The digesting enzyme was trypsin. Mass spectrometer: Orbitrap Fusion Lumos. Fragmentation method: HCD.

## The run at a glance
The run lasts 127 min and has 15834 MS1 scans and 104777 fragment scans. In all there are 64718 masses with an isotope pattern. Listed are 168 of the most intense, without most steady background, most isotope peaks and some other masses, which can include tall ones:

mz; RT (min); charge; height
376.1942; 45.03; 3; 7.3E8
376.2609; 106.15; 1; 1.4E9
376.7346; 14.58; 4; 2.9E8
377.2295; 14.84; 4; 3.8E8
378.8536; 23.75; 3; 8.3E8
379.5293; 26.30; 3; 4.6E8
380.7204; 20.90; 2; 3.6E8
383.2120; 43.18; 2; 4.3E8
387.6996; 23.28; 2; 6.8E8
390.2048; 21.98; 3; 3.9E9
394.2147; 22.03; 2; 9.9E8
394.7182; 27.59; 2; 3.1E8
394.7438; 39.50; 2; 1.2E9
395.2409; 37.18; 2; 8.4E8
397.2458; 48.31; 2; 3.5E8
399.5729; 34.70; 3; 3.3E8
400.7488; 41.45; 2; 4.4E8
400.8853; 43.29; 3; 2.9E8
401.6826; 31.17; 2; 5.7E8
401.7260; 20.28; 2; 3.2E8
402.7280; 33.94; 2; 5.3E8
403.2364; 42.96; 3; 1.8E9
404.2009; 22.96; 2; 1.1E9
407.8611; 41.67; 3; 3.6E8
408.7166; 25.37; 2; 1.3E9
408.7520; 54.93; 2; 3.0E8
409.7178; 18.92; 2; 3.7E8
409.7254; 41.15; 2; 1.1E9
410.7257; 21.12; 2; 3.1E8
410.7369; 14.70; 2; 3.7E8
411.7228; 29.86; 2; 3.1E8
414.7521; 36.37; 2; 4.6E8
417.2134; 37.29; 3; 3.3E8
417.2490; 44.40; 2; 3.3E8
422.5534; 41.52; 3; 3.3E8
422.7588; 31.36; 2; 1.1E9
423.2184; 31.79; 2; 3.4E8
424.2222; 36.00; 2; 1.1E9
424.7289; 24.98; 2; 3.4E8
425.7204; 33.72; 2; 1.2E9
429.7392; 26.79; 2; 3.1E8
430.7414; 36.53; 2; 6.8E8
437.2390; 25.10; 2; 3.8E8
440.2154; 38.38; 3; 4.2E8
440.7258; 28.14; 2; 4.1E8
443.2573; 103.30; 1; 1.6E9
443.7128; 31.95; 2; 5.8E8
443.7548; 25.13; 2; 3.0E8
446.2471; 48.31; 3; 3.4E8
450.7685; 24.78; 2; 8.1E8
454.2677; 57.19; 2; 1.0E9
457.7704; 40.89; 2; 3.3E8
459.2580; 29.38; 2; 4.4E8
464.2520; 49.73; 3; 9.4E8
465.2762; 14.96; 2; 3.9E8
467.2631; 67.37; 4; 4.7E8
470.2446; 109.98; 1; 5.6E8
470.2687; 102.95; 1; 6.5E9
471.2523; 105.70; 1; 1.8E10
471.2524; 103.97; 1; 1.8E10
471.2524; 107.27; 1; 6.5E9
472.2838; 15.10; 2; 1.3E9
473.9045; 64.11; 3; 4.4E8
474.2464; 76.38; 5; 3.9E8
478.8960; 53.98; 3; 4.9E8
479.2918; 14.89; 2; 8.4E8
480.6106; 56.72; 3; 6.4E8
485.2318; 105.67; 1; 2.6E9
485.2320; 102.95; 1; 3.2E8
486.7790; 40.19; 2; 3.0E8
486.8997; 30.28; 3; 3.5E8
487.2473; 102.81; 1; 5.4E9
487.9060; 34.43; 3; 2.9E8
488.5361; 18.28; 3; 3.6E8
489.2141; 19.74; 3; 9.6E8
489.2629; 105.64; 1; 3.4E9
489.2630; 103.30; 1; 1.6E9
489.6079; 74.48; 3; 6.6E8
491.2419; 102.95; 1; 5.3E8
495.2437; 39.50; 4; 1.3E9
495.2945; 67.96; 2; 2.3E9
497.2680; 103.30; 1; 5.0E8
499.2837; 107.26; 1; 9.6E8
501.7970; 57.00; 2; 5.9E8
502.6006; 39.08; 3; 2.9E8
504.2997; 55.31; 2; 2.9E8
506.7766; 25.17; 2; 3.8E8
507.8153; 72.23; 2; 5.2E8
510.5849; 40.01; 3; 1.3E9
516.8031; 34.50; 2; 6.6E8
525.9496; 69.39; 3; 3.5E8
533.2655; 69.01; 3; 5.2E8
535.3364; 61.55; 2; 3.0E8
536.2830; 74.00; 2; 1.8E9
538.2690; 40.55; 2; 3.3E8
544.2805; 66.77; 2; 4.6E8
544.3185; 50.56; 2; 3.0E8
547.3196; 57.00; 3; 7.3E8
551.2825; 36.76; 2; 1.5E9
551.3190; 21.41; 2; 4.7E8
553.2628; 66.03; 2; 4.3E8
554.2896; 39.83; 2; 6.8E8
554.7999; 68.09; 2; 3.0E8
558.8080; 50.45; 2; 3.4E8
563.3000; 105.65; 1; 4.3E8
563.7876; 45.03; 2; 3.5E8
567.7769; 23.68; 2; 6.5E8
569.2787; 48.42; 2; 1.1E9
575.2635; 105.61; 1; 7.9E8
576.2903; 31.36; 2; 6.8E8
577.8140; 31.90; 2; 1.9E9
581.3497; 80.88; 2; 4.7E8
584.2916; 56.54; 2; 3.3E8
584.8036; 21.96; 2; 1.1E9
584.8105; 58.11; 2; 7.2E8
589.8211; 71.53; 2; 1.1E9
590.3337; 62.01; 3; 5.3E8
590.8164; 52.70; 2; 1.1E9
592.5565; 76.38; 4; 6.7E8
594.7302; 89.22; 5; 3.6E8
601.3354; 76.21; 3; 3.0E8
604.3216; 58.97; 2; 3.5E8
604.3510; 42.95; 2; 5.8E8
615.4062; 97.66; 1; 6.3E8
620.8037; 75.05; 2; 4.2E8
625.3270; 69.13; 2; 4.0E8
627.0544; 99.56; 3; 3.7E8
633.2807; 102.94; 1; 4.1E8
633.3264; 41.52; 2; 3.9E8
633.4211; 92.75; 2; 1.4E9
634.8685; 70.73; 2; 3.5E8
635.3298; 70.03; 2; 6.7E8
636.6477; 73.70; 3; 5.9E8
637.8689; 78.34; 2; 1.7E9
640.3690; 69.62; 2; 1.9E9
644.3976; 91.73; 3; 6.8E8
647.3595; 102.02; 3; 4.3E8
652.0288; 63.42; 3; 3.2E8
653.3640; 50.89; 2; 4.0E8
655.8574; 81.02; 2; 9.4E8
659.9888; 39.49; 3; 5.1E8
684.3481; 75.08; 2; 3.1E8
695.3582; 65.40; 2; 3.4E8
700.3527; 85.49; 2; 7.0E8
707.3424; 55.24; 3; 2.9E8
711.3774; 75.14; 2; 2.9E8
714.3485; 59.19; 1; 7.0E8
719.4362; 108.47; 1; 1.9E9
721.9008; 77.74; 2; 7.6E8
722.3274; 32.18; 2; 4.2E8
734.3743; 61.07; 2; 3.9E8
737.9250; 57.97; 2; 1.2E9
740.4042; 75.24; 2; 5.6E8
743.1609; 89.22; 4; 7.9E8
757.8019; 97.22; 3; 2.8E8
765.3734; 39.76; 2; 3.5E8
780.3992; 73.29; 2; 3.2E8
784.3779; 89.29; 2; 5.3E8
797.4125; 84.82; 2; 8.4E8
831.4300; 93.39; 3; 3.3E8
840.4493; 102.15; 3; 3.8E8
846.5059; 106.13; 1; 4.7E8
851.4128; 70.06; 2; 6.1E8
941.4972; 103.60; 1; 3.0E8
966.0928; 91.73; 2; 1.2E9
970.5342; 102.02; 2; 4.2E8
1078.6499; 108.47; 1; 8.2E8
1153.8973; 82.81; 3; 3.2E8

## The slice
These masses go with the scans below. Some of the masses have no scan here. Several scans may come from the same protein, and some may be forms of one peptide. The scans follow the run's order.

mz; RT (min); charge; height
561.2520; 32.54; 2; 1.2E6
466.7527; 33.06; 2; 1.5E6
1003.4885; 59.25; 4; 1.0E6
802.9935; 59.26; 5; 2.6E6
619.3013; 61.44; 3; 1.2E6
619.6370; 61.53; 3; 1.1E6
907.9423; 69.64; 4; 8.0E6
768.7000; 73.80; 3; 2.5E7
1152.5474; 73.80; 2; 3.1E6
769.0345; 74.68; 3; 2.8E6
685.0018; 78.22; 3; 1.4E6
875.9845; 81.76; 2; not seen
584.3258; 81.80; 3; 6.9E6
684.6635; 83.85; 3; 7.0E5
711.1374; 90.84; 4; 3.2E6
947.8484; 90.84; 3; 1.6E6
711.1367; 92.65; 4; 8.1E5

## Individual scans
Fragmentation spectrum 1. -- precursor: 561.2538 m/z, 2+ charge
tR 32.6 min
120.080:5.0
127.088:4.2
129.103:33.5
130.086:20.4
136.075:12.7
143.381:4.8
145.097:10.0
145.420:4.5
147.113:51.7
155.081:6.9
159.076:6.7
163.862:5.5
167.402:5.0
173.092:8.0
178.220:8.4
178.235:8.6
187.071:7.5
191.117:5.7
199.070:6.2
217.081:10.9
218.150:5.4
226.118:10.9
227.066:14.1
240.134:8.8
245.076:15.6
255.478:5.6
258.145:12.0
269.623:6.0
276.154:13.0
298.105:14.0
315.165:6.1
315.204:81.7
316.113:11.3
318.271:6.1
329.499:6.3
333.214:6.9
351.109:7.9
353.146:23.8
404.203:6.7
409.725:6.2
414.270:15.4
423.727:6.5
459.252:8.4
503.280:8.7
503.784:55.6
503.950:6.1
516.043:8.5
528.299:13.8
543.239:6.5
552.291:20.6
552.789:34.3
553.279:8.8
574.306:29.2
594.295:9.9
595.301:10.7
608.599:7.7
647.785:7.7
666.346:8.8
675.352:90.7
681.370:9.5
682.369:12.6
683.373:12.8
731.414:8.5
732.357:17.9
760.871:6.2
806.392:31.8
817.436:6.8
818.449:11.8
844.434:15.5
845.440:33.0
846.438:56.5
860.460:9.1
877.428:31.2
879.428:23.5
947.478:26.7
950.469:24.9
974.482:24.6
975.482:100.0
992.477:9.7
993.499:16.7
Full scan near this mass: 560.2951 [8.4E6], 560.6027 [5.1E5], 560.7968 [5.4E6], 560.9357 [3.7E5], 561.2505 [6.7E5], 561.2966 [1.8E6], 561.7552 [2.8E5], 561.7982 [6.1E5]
Fragment annotation: 147.113 y1 +K, 218.150 y2 +A, 315.204 y3 +P, 414.270 y4 +V, 574.306 y5 +C[Carbamidomethyl], 675.352 y6 +T, 806.392 y7 +M, 877.428 y8 +A, 245.076 b2 +ED, 316.113 b3 +A, 129.103 y1-H2O, 130.086 y1-NH3, 227.066 b2-H2O, 298.105 b3-H2O, 217.081 a2
Proposed sequence: EDAMTC[Carbamidomethyl]VPAK (confident, 99%)

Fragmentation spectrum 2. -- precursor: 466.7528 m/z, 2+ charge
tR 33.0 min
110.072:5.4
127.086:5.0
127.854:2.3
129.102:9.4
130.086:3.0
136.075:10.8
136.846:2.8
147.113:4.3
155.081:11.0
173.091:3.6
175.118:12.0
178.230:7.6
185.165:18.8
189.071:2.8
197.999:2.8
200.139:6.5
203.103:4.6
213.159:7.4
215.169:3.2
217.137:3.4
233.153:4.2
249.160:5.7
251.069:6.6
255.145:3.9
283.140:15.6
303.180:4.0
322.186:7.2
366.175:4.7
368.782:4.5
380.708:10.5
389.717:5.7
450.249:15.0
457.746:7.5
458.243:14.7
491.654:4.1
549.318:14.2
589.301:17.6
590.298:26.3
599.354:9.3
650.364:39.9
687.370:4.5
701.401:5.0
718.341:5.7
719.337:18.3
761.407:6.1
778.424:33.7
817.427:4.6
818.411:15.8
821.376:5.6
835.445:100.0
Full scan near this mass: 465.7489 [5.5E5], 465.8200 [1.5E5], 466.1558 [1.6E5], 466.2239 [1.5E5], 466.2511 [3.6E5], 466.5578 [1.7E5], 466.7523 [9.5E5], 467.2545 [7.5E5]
Fragment annotation: 175.118 y1 +R, 322.186 y2 +F, 450.249 y3 +Q, 549.318 y4 +V, 650.364 y5 +T, 778.424 y6 +Q, 389.717 y6²⁺, 835.445 y7 +G, 155.081 b2 +PG, 283.140 b3 +Q, 761.407 y6-NH3, 380.708 y6-H2O²⁺, 817.427 y7-H2O, 818.411 y7-NH3, 366.175 b4-H2O, 127.086 a2, 255.145 a3, 457.746 precursor-H2O²⁺, 458.243 precursor-NH3²⁺
Proposed sequence: PGQTVQFR (confident, 99%)

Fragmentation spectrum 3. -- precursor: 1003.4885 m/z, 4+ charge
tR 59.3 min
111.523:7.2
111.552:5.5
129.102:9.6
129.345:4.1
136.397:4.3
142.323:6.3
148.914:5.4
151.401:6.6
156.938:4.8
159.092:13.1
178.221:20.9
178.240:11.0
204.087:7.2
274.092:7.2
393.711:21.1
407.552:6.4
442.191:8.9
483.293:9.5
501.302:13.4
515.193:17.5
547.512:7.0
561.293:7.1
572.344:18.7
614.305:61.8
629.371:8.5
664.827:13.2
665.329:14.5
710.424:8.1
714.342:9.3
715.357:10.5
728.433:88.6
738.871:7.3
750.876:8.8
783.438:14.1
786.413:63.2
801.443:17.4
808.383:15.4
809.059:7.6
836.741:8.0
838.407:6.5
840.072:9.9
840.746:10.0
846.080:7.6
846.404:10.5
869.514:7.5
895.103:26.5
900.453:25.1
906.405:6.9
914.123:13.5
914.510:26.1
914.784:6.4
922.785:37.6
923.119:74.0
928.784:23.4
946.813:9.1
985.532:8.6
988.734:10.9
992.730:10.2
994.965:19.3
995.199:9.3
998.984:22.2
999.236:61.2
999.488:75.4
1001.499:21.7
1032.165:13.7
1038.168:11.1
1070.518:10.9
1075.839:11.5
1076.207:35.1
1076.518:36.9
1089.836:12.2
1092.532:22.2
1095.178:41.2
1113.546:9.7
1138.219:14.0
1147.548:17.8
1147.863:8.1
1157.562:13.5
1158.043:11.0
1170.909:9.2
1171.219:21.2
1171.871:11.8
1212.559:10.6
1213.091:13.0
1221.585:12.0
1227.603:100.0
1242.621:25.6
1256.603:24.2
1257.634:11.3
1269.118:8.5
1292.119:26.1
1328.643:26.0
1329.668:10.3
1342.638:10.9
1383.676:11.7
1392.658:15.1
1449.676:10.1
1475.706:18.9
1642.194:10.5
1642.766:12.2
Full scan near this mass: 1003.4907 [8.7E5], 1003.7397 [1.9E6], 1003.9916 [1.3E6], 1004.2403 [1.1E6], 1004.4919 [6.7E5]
Fragment annotation: 561.293 y5, 786.413 y7 +PQ, 393.711 y7²⁺, 900.453 y8 +N, 1001.499 y9 +T, 1227.603 y11 +PE, 614.305 y11²⁺, 1328.643 y12 +T, 664.827 y12²⁺, 1475.706 y13 +F, 838.407 y15²⁺ +SI, 1092.532 y19²⁺, 1256.603 y22²⁺ +AQE, 1292.119 y23²⁺ +A, 1449.676 y25²⁺ +EW, 1095.178 y28³⁺ +PC[Carbamidomethyl]Q, 501.302 b5, 572.344 b6 +A, 629.371 b7 +G, 728.433 b8 +V, 985.532 b10 +PC[Carbamidomethyl], 1242.621 b12 +QE, 808.383 b22³⁺, 846.080 b23³⁺ +I, 895.103 b24³⁺ +F, 1392.658 b25²⁺ +T, 928.784 b25³⁺, 1075.839 b29³⁺, 1212.559 y21-NH3²⁺, 483.293 b5-H2O, 710.424 b8-H2O, 1383.676 b25-H2O²⁺, 998.984 precursor-H2O⁴⁺, 999.236 precursor-NH3⁴⁺, 442.191 int PETN, 515.193 int PC[Carbamidomethyl]QE, 159.092 immonium W, 665.329 y12²⁺+i, 999.488 precursor-NH3⁴⁺+i
Proposed sequence: KATTVAGVPC[Carbamidomethyl]QEWAAQEPHHHSIFTPETNPQSGLER (confident, 99%)

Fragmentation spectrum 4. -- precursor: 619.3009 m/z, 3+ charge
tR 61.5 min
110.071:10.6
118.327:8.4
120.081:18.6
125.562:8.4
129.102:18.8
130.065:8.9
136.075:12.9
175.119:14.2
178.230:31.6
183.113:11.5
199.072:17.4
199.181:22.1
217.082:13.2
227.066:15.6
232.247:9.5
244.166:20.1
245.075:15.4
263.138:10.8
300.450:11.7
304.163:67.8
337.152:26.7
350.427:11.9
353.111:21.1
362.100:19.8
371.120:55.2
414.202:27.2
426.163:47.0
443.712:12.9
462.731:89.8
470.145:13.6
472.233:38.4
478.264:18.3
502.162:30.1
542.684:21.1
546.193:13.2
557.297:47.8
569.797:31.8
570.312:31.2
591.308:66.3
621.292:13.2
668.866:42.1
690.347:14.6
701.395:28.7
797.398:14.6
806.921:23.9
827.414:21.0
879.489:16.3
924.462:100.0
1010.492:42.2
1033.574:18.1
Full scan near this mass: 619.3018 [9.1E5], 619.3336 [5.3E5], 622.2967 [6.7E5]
Fragment annotation: 175.119 y1 +R, 304.163 y2 +E, 690.347 y6, 827.414 y7 +H, 414.202 y7²⁺, 924.462 y8 +P, 462.731 y8²⁺, 569.797 y10²⁺ +TL, 668.866 y12²⁺ +VV, 245.075 b2 +ED, 797.398 y15-H2O²⁺, 227.066 b2-H2O, 371.120 b4-H2O, 502.162 b5-H2O, 217.082 a2, 110.071 immonium H
Proposed sequence: EDSGMVVTLPHAVTDER (confident, 99%)

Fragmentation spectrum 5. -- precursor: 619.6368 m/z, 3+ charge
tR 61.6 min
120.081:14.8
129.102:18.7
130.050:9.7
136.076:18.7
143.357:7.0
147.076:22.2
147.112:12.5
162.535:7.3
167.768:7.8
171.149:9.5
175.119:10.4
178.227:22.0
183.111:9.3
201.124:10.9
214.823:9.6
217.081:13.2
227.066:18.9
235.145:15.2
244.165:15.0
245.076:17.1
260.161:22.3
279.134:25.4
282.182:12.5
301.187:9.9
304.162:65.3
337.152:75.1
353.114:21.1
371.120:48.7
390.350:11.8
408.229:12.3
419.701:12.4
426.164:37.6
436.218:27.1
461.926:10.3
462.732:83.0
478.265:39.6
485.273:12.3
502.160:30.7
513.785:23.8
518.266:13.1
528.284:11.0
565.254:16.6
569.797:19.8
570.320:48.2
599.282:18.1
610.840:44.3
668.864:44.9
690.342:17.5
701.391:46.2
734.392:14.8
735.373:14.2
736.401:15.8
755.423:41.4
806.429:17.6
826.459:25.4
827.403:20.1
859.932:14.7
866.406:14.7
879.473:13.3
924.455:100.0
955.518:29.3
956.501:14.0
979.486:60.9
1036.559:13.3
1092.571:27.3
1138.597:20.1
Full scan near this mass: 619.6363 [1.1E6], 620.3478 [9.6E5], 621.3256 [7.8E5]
Fragment annotation: 175.119 y1 +R, 304.162 y2 +E, 690.342 y6, 827.403 y7 +H, 924.455 y8 +P, 462.732 y8²⁺, 1138.597 y10 +TL, 569.797 y10²⁺, 668.864 y12²⁺ +VV, 734.392 y13²⁺ +M, 245.076 b2 +ED, 227.066 b2-H2O, 371.120 b4-H2O, 502.160 b5-H2O, 217.081 a2
Proposed sequence: EDSGMVVTLPHAVTDER as its M+1 isotope (confident, 99%)

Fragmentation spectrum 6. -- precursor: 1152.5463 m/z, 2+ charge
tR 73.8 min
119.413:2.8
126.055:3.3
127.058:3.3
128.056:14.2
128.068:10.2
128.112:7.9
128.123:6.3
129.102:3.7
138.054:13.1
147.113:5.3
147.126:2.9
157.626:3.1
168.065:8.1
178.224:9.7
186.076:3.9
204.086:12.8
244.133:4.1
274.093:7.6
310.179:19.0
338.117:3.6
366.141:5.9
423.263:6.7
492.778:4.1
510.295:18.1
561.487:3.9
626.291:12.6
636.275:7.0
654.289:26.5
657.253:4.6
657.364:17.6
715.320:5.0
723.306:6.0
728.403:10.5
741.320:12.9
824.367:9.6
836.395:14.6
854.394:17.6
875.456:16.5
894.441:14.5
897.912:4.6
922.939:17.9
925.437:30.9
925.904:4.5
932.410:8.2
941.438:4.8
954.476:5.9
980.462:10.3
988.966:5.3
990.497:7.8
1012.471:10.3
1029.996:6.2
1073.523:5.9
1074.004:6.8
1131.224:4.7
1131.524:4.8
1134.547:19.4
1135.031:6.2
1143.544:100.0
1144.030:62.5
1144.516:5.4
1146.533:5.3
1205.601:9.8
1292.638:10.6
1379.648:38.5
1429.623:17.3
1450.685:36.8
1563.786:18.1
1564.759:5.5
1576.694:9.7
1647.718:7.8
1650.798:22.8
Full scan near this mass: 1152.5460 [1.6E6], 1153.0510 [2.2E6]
Fragment annotation: 147.113 y1 +K, 310.179 y2 +Y, 423.263 y3 +L, 510.295 y4 +S, 657.364 y5 +F, 728.403 y6 +A, 875.456 y7 +F, 990.497 y8 +D, 1205.601 y10 +NT, 1292.638 y11 +S, 1379.648 y12 +S, 1450.685 y13 +A, 1563.786 y14 +L, 1650.798 y15 +S, 894.441 y16²⁺ +H, 922.939 y17²⁺ +G, 980.462 y18²⁺ +D, 1029.996 y19²⁺ +V, 1073.523 y20²⁺ +S, 654.289 b7, 741.320 b8 +S, 854.394 b9 +L, 925.437 b10 +A, 1012.471 b11 +S, 1429.623 b15, 715.320 b15²⁺, 1576.694 b16 +F, 1647.718 b17 +A, 824.367 b17²⁺, 897.912 b18²⁺ +F, 129.102 y1-H2O, 636.275 b7-H2O, 723.306 b8-H2O, 836.395 b9-H2O, 932.410 b19-H2O²⁺, 988.966 b20-H2O²⁺, 626.291 a7, 1143.544 precursor-H2O²⁺, 1144.030 precursor-NH3²⁺
Proposed sequence: GTSVDGHSLASSNTDFAFSLYK (confident, 99%)

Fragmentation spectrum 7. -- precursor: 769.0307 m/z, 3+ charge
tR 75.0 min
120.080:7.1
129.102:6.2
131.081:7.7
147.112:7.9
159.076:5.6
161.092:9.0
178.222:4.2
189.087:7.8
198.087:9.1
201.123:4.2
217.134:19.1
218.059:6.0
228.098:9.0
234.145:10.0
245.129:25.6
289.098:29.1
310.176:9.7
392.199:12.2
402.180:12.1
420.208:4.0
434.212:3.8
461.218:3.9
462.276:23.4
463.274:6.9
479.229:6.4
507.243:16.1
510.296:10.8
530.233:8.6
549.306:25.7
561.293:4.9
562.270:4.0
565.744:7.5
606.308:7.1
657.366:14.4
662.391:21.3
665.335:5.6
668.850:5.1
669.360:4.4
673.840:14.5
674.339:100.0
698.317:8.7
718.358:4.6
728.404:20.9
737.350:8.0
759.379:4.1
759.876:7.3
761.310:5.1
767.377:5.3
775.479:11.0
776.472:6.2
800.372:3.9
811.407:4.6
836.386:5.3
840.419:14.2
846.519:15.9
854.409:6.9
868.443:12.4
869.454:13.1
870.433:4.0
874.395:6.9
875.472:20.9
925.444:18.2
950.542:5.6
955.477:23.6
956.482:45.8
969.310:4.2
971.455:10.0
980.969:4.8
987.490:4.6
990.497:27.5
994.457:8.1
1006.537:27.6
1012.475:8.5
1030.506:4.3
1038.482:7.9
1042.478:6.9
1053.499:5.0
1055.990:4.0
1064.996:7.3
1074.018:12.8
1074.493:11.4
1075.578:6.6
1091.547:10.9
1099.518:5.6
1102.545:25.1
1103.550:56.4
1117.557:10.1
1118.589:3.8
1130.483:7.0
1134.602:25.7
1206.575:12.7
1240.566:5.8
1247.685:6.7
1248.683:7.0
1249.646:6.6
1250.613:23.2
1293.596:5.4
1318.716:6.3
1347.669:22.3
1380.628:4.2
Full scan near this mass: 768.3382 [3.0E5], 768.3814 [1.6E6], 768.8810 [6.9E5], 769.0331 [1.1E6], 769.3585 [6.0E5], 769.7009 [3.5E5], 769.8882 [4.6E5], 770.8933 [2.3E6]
Against scan 6, the neutral mass is about 0.99 Da heavier. The peaks in common include scan 6's b11, y1, y2, y4, y5, y6, y7 and y8. Moved by the same mass, divided by the ion's charge: that scan's y10 to 1206.575, y12 to 1380.628, y18²⁺ to 980.969, y19²⁺ to 1030.506, y20²⁺ to 1074.018.
Fragment annotation: 147.112 y1 +K, 310.176 y2 +Y, 510.296 y4 +SL, 657.366 y5 +F, 728.404 y6 +A, 875.472 y7 +F, 990.497 y8 +D, 1091.547 y9 +T, 1206.575 y10 +N[Deamidated], 1293.596 y11 +S, 1380.628 y12 +S, 980.969 y18²⁺, 1030.506 y19²⁺ +V, 1074.018 y20²⁺ +S, 159.076 b2 +GT, 854.409 b9, 925.444 b10 +A, 1012.475 b11 +S, 1099.518 b12 +S, 129.102 y1-H2O, 1064.996 y20-H2O²⁺, 228.098 b3-H2O, 836.386 b9-H2O, 994.457 b11-H2O, 131.081 a2, 120.080 immonium F
Proposed sequence: GTSVDGHSLASSN[Deamidated]TDFAFSLYK (confident, 99%)

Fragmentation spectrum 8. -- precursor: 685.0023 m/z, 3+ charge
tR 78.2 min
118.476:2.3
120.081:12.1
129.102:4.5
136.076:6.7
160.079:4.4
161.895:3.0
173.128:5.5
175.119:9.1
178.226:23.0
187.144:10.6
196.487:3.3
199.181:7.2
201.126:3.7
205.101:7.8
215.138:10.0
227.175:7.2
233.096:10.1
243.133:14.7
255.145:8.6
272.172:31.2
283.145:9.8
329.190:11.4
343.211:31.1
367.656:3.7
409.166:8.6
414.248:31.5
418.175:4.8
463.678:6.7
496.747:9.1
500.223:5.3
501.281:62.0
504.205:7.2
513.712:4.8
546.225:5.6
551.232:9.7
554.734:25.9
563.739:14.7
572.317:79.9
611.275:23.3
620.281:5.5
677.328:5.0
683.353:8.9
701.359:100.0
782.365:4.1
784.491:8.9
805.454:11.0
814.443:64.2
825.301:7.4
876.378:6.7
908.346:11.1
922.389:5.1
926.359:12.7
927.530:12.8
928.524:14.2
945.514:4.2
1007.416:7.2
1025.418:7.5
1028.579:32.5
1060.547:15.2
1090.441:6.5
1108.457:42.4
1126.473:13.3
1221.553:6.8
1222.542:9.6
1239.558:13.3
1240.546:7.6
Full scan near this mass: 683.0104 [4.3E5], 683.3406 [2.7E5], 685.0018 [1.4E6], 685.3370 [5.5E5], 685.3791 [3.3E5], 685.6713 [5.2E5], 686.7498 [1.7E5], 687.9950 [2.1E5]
Fragment annotation: 175.119 y1 +R, 272.172 y2 +P, 343.211 y3 +A, 414.248 y4 +A, 501.281 y5 +S, 572.317 y6 +A, 701.359 y7 +E, 814.443 y8 +L, 927.530 y9 +L, 1028.579 y10 +T, 233.096 b2 +MT, 551.232 b6, 825.301 b9 +GGC[Carbamidomethyl], 926.359 b10 +T, 1025.418 b11 +V, 1126.473 b12 +T, 1239.558 b13 +L, 255.145 y2-NH3, 683.353 y7-H2O, 908.346 b10-H2O, 1007.416 b11-H2O, 1108.457 b12-H2O, 1221.553 b13-H2O, 205.101 a2, 173.128 int TV-CO, 187.144 int TL-CO, 199.181 int LL-CO, 201.126 int TV, 215.138 int TL, 227.175 int LL, 243.133 int LE, 418.175 int GC[Carbamidomethyl]TV, 120.081 immonium F
Proposed sequence: MTGGGFGGC[Carbamidomethyl]TVTLLEASAAPR (confident, 99%)

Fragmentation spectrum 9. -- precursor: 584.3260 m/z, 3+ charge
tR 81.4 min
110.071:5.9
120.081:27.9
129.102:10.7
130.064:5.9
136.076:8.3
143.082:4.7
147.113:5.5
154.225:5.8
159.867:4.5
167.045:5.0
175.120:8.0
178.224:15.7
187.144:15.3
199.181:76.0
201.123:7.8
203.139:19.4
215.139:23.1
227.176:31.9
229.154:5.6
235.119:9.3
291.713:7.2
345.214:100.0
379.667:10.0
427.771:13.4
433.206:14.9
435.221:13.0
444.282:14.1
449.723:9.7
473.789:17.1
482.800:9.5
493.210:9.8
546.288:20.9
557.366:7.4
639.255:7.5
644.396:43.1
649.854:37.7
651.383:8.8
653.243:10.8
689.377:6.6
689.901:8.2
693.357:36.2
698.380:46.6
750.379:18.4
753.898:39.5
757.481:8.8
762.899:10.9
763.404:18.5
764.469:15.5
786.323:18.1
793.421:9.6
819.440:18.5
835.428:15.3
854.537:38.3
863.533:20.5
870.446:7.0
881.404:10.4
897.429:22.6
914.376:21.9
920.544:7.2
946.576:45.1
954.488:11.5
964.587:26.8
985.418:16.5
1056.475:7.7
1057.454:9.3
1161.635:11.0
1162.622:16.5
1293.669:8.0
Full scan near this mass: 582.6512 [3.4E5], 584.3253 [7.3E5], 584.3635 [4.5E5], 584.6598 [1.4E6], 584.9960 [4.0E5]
Fragment annotation: 147.113 y1 +K, 345.214 y3 +PT, 444.282 y4 +V, 557.366 y5 +L, 644.396 y6 +S, 757.481 y7 +L, 854.537 y8 +P, 427.771 y8²⁺, 1161.635 y10 +C[Carbamidomethyl]F, 649.854 y11²⁺ +H, 698.380 y12²⁺ +P, 762.899 y13²⁺ +E, 819.440 y14²⁺ +L, 227.176 b2 +LL, 897.429 b7, 129.102 y1-H2O, 689.377 y12-H2O²⁺, 753.898 y13-H2O²⁺, 199.181 a2, 201.123 int LS, 235.119 int PH, 110.071 immonium H, 120.081 immonium F, 763.404 y13²⁺+i
Proposed sequence: LLEPHC[Carbamidomethyl]FPLSLVPTK (confident, 99%)

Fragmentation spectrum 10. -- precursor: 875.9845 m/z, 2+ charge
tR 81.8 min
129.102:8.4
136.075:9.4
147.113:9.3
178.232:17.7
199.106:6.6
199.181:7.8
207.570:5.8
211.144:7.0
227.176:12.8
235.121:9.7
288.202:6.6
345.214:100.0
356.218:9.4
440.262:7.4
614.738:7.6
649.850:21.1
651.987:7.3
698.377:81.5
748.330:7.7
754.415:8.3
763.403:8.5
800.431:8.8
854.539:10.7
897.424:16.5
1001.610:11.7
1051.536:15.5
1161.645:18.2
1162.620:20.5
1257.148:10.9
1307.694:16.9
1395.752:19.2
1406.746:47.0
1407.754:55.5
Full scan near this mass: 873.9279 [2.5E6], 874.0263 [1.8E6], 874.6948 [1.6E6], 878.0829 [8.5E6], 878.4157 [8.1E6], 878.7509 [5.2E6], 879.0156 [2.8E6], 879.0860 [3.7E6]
The same neutral mass as scan 9, at another charge and at about the same time. The peaks in common include that scan's b2, b7, y1, y3, y8, y10, y11²⁺ and y12²⁺.
Fragment annotation: 147.113 y1 +K, 345.214 y3 +PT, 854.539 y8, 1001.610 y9 +F, 1161.645 y10 +C[Carbamidomethyl], 649.850 y11²⁺ +H, 1395.752 y12 +P, 698.377 y12²⁺, 227.176 b2 +LL, 356.218 b3 +E, 897.424 b7, 1307.694 b11, 1406.746 b12 +V, 129.102 y1-H2O, 199.181 a2, 199.106 int PT, 211.144 int PL, 235.121 int PH, 1407.754 b12+i
Proposed sequence: LLEPHC[Carbamidomethyl]FPLSLVPTK (confident, 99%)

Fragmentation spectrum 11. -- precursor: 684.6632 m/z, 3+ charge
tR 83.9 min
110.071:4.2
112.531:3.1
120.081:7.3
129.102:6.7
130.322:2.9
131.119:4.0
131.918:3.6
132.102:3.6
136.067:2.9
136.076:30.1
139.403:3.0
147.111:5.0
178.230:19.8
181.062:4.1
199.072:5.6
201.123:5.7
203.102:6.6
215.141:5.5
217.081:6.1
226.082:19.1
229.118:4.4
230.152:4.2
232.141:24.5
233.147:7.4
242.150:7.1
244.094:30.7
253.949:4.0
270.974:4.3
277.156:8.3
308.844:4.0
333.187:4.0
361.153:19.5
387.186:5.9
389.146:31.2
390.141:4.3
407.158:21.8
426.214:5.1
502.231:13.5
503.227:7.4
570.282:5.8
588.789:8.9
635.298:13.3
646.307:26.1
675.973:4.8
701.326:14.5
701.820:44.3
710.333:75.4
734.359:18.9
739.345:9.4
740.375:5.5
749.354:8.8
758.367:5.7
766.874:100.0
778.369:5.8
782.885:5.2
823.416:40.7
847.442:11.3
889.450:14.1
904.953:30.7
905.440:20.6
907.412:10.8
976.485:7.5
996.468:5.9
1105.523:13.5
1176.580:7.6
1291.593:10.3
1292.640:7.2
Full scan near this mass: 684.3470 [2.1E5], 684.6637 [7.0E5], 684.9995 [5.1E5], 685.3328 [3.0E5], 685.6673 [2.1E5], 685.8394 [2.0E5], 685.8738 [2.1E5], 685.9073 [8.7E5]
Fragment annotation: 232.141 y2 +GR, 635.298 y5 +C[Carbamidomethyl]KD, 734.359 y6 +V, 847.442 y7 +I, 976.485 y8 +E, 1105.523 y9 +E, 1176.580 y10 +A, 588.789 y10²⁺, 1291.593 y11 +D, 646.307 y11²⁺, 710.333 y12²⁺ +Q, 766.874 y13²⁺ +I, 823.416 y14²⁺ +L, 904.953 y15²⁺ +Y, 244.094 b2 +EN, 407.158 b3 +Y, 701.326 y12-H2O²⁺, 701.820 y12-NH3²⁺, 758.367 y13-NH3²⁺, 226.082 b2-H2O, 389.146 b3-H2O, 502.231 b4-H2O, 242.150 int IQ, 277.156 int YL, 503.227 int VC[Carbamidomethyl]KD, 136.076 immonium Y
Proposed sequence: ENYLIQDAEEIVC[Carbamidomethyl]KDGR (confident, 99%)

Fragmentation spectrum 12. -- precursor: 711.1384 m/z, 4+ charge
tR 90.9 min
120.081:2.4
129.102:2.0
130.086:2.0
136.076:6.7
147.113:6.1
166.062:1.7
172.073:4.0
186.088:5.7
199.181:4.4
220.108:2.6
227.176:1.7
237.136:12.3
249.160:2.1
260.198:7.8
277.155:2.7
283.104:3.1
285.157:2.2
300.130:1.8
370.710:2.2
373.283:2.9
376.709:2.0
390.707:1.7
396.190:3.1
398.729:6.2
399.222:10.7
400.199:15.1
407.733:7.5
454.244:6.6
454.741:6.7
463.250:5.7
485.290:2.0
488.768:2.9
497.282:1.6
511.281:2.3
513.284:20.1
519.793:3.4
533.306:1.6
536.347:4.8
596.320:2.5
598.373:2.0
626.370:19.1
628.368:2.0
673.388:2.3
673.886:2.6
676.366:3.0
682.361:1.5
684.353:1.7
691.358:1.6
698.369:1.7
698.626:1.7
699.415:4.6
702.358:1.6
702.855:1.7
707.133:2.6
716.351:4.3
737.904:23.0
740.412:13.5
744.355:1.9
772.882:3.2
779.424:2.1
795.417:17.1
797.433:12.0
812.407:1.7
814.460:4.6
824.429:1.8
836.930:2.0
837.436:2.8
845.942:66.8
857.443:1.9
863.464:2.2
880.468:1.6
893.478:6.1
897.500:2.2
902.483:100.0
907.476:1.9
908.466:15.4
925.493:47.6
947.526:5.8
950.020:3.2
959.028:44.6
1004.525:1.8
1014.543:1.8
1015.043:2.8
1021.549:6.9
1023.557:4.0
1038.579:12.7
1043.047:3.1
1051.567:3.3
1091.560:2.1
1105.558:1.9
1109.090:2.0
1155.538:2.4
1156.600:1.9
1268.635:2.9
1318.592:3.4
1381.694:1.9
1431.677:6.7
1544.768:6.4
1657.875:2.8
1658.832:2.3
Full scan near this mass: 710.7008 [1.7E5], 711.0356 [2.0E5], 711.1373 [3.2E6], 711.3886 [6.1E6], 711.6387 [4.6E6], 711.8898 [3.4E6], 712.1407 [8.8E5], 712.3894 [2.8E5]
Fragment annotation: 147.113 y1 +K, 260.198 y2 +I, 373.283 y3 +L, 536.347 y4 +Y, 699.415 y5 +Y, 947.526 y7 +TF, 673.388 y10²⁺ +REL, 737.904 y11²⁺ +E, 795.417 y12²⁺ +D, 845.942 y13²⁺ +T, 902.483 y14²⁺ +L, 959.028 y15²⁺ +I, 1051.567 y17²⁺ +GQ, 237.136 b2 +VH, 400.199 b3 +Y, 513.284 b4 +I, 626.370 b5 +L, 740.412 b6 +N, 370.710 b6²⁺, 797.433 b7 +G, 399.222 b7²⁺, 925.493 b8 +Q, 463.250 b8²⁺, 1038.579 b9 +I, 519.793 b9²⁺, 129.102 y1-H2O, 130.086 y1-NH3, 836.930 y13-H2O²⁺, 837.436 y13-NH3²⁺, 893.478 y14-H2O²⁺, 950.020 y15-H2O²⁺, 1014.543 y16-NH3²⁺, 1043.047 y17-NH3²⁺, 779.424 b7-H2O, 390.707 b7-NH3²⁺, 907.476 b8-H2O, 908.466 b8-NH3, 454.244 b8-H2O²⁺, 454.741 b8-NH3²⁺, 1021.549 b9-NH3, 511.281 b9-NH3²⁺, 485.290 a4, 598.373 a5, 897.500 a8, 172.073 int NG, 186.088 int GQ, 199.181 int IL-CO, 227.176 int IL, 249.160 int YI-CO, 277.155 int YI, 285.157 int LNG, 300.130 int NGQ, 120.081 immonium F, 136.076 immonium Y, 673.886 y10²⁺+i, 1015.043 y16-NH3²⁺+i
Proposed sequence: VHYILNGQILTDERELTFYYLIK (confident, 99%)

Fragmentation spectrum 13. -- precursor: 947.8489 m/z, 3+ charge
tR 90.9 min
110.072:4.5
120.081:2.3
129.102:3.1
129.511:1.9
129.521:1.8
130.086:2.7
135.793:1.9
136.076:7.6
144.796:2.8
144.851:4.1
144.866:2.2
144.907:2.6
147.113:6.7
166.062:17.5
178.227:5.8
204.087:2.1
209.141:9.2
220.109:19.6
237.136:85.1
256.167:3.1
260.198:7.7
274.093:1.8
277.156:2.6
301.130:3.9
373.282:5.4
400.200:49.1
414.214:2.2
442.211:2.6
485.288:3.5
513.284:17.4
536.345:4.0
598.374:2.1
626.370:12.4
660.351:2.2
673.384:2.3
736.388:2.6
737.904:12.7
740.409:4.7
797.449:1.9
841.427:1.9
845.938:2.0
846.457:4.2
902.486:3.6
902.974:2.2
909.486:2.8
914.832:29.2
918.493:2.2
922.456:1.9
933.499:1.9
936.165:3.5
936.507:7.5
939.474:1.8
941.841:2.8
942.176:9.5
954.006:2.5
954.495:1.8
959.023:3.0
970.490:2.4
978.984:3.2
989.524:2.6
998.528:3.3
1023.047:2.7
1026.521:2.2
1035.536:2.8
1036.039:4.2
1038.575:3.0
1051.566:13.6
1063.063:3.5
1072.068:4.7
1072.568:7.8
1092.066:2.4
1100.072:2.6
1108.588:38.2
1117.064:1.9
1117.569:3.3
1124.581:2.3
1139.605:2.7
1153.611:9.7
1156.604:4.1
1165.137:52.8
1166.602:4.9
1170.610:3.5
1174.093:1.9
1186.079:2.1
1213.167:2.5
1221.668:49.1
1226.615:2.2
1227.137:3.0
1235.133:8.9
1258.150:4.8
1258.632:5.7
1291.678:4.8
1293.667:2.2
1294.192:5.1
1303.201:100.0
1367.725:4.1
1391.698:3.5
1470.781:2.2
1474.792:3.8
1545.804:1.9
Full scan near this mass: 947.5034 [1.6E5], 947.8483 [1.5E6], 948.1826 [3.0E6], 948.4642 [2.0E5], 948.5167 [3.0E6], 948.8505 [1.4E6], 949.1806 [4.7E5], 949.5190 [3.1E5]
The same neutral mass as scan 12, in a different charge state and at about the same time. The peaks in common include that scan's y3, y4, y10²⁺, y11²⁺, y13²⁺, y14²⁺, y15²⁺ and y17²⁺.
Fragment annotation: 147.113 y1 +K, 260.198 y2 +I, 373.282 y3 +L, 536.345 y4 +Y, 673.384 y10²⁺, 1474.792 y11 +E, 737.904 y11²⁺, 845.938 y13²⁺ +TD, 902.486 y14²⁺ +L, 959.023 y15²⁺ +I, 1023.047 y16²⁺ +Q, 1051.566 y17²⁺ +G, 1108.588 y18²⁺ +N, 1165.137 y19²⁺ +L, 1221.668 y20²⁺ +I, 1303.201 y21²⁺ +Y, 237.136 b2 +VH, 400.200 b3 +Y, 513.284 b4 +I, 626.370 b5 +L, 740.409 b6 +N, 1038.575 b9 +GQI, 1367.725 b12 +LTD, 998.528 b17²⁺, 1072.068 b18²⁺ +F, 1153.611 b19²⁺ +Y, 1235.133 b20²⁺ +Y, 1291.678 b21²⁺ +L, 129.102 y1-H2O, 130.086 y1-NH3, 1100.072 y18-NH3²⁺, 1156.604 y19-NH3²⁺, 1213.167 y20-NH3²⁺, 1294.192 y21-H2O²⁺, 989.524 b17-H2O²⁺, 1063.063 b18-H2O²⁺, 1226.615 b20-NH3²⁺, 209.141 a2, 485.288 a4, 598.374 a5, 941.841 precursor-H2O³⁺, 942.176 precursor-NH3³⁺, 277.156 int YI, 301.130 int HY, 414.214 int HYI, 110.072 immonium H, 120.081 immonium F, 136.076 immonium Y, 1072.568 b18²⁺+i
Proposed sequence: VHYILNGQILTDERELTFYYLIK (confident, 99%)

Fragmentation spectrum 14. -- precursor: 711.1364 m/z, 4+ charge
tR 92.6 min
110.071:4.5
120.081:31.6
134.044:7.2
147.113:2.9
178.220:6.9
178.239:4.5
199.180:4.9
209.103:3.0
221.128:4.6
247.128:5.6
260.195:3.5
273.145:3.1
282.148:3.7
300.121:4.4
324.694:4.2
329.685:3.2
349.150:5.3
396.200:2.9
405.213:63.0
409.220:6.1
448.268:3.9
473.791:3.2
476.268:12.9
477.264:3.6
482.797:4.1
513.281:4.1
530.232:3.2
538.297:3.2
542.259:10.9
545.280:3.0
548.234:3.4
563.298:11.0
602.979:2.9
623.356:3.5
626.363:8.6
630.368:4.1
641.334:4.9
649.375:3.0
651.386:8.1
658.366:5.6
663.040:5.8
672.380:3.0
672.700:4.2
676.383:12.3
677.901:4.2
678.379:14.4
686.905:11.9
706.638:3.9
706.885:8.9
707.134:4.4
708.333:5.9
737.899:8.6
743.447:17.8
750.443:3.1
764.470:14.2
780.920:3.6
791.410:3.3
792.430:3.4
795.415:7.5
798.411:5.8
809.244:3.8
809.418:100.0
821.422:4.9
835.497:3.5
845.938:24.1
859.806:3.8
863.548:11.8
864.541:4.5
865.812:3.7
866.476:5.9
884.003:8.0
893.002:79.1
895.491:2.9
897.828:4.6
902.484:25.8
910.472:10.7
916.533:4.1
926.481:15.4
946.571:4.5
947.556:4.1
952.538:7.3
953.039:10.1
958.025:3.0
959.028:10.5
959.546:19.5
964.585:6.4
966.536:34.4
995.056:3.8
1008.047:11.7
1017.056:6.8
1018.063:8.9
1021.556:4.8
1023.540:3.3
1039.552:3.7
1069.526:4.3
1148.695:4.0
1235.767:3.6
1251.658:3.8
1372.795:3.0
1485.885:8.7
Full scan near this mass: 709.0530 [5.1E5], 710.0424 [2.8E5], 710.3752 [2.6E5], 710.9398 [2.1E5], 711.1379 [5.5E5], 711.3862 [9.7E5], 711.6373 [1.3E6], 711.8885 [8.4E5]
Same precursor as scan 12, but 2 min later. Shared peaks include scan 12's b5, y1, y2, y11²⁺, y12²⁺, y13²⁺, y14²⁺ and y15²⁺.
Fragment annotation: 147.113 y1 +K, 260.195 y2 +I, 737.899 y11²⁺, 795.415 y12²⁺ +D, 845.938 y13²⁺ +T, 902.484 y14²⁺ +L, 959.028 y15²⁺ +I, 513.281 b4, 626.363 b5 +L, 1021.556 b9-NH3, 706.638 precursor-H2O⁴⁺, 706.885 precursor-NH3⁴⁺, 110.071 immonium H, 120.081 immonium F, 707.134 precursor-NH3⁴⁺+i
Proposed sequence: VHYILNGQILTDERELTFYYLIK (probable, 90%)

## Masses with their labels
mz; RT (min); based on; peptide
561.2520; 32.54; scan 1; EDAMTC[Carbamidomethyl]VPAK
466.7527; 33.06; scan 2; PGQTVQFR
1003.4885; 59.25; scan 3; KATTVAGVPC[Carbamidomethyl]QEWAAQEPHHHSIFTPETNPQSGLER
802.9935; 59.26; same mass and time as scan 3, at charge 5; KATTVAGVPC[Carbamidomethyl]QEWAAQEPHHHSIFTPETNPQSGLER
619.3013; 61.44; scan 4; EDSGMVVTLPHAVTDER
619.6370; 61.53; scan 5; EDSGMVVTLPHAVTDER as its M+1 isotope
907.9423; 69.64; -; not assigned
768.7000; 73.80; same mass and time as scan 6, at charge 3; GTSVDGHSLASSNTDFAFSLYK
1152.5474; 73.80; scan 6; GTSVDGHSLASSNTDFAFSLYK
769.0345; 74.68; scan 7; GTSVDGHSLASSN[Deamidated]TDFAFSLYK
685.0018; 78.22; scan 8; MTGGGFGGC[Carbamidomethyl]TVTLLEASAAPR
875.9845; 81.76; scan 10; LLEPHC[Carbamidomethyl]FPLSLVPTK
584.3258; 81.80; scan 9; LLEPHC[Carbamidomethyl]FPLSLVPTK
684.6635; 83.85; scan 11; ENYLIQDAEEIVC[Carbamidomethyl]KDGR
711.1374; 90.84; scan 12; VHYILNGQILTDERELTFYYLIK
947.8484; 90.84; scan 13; VHYILNGQILTDERELTFYYLIK
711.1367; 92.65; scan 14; VHYILNGQILTDERELTFYYLIK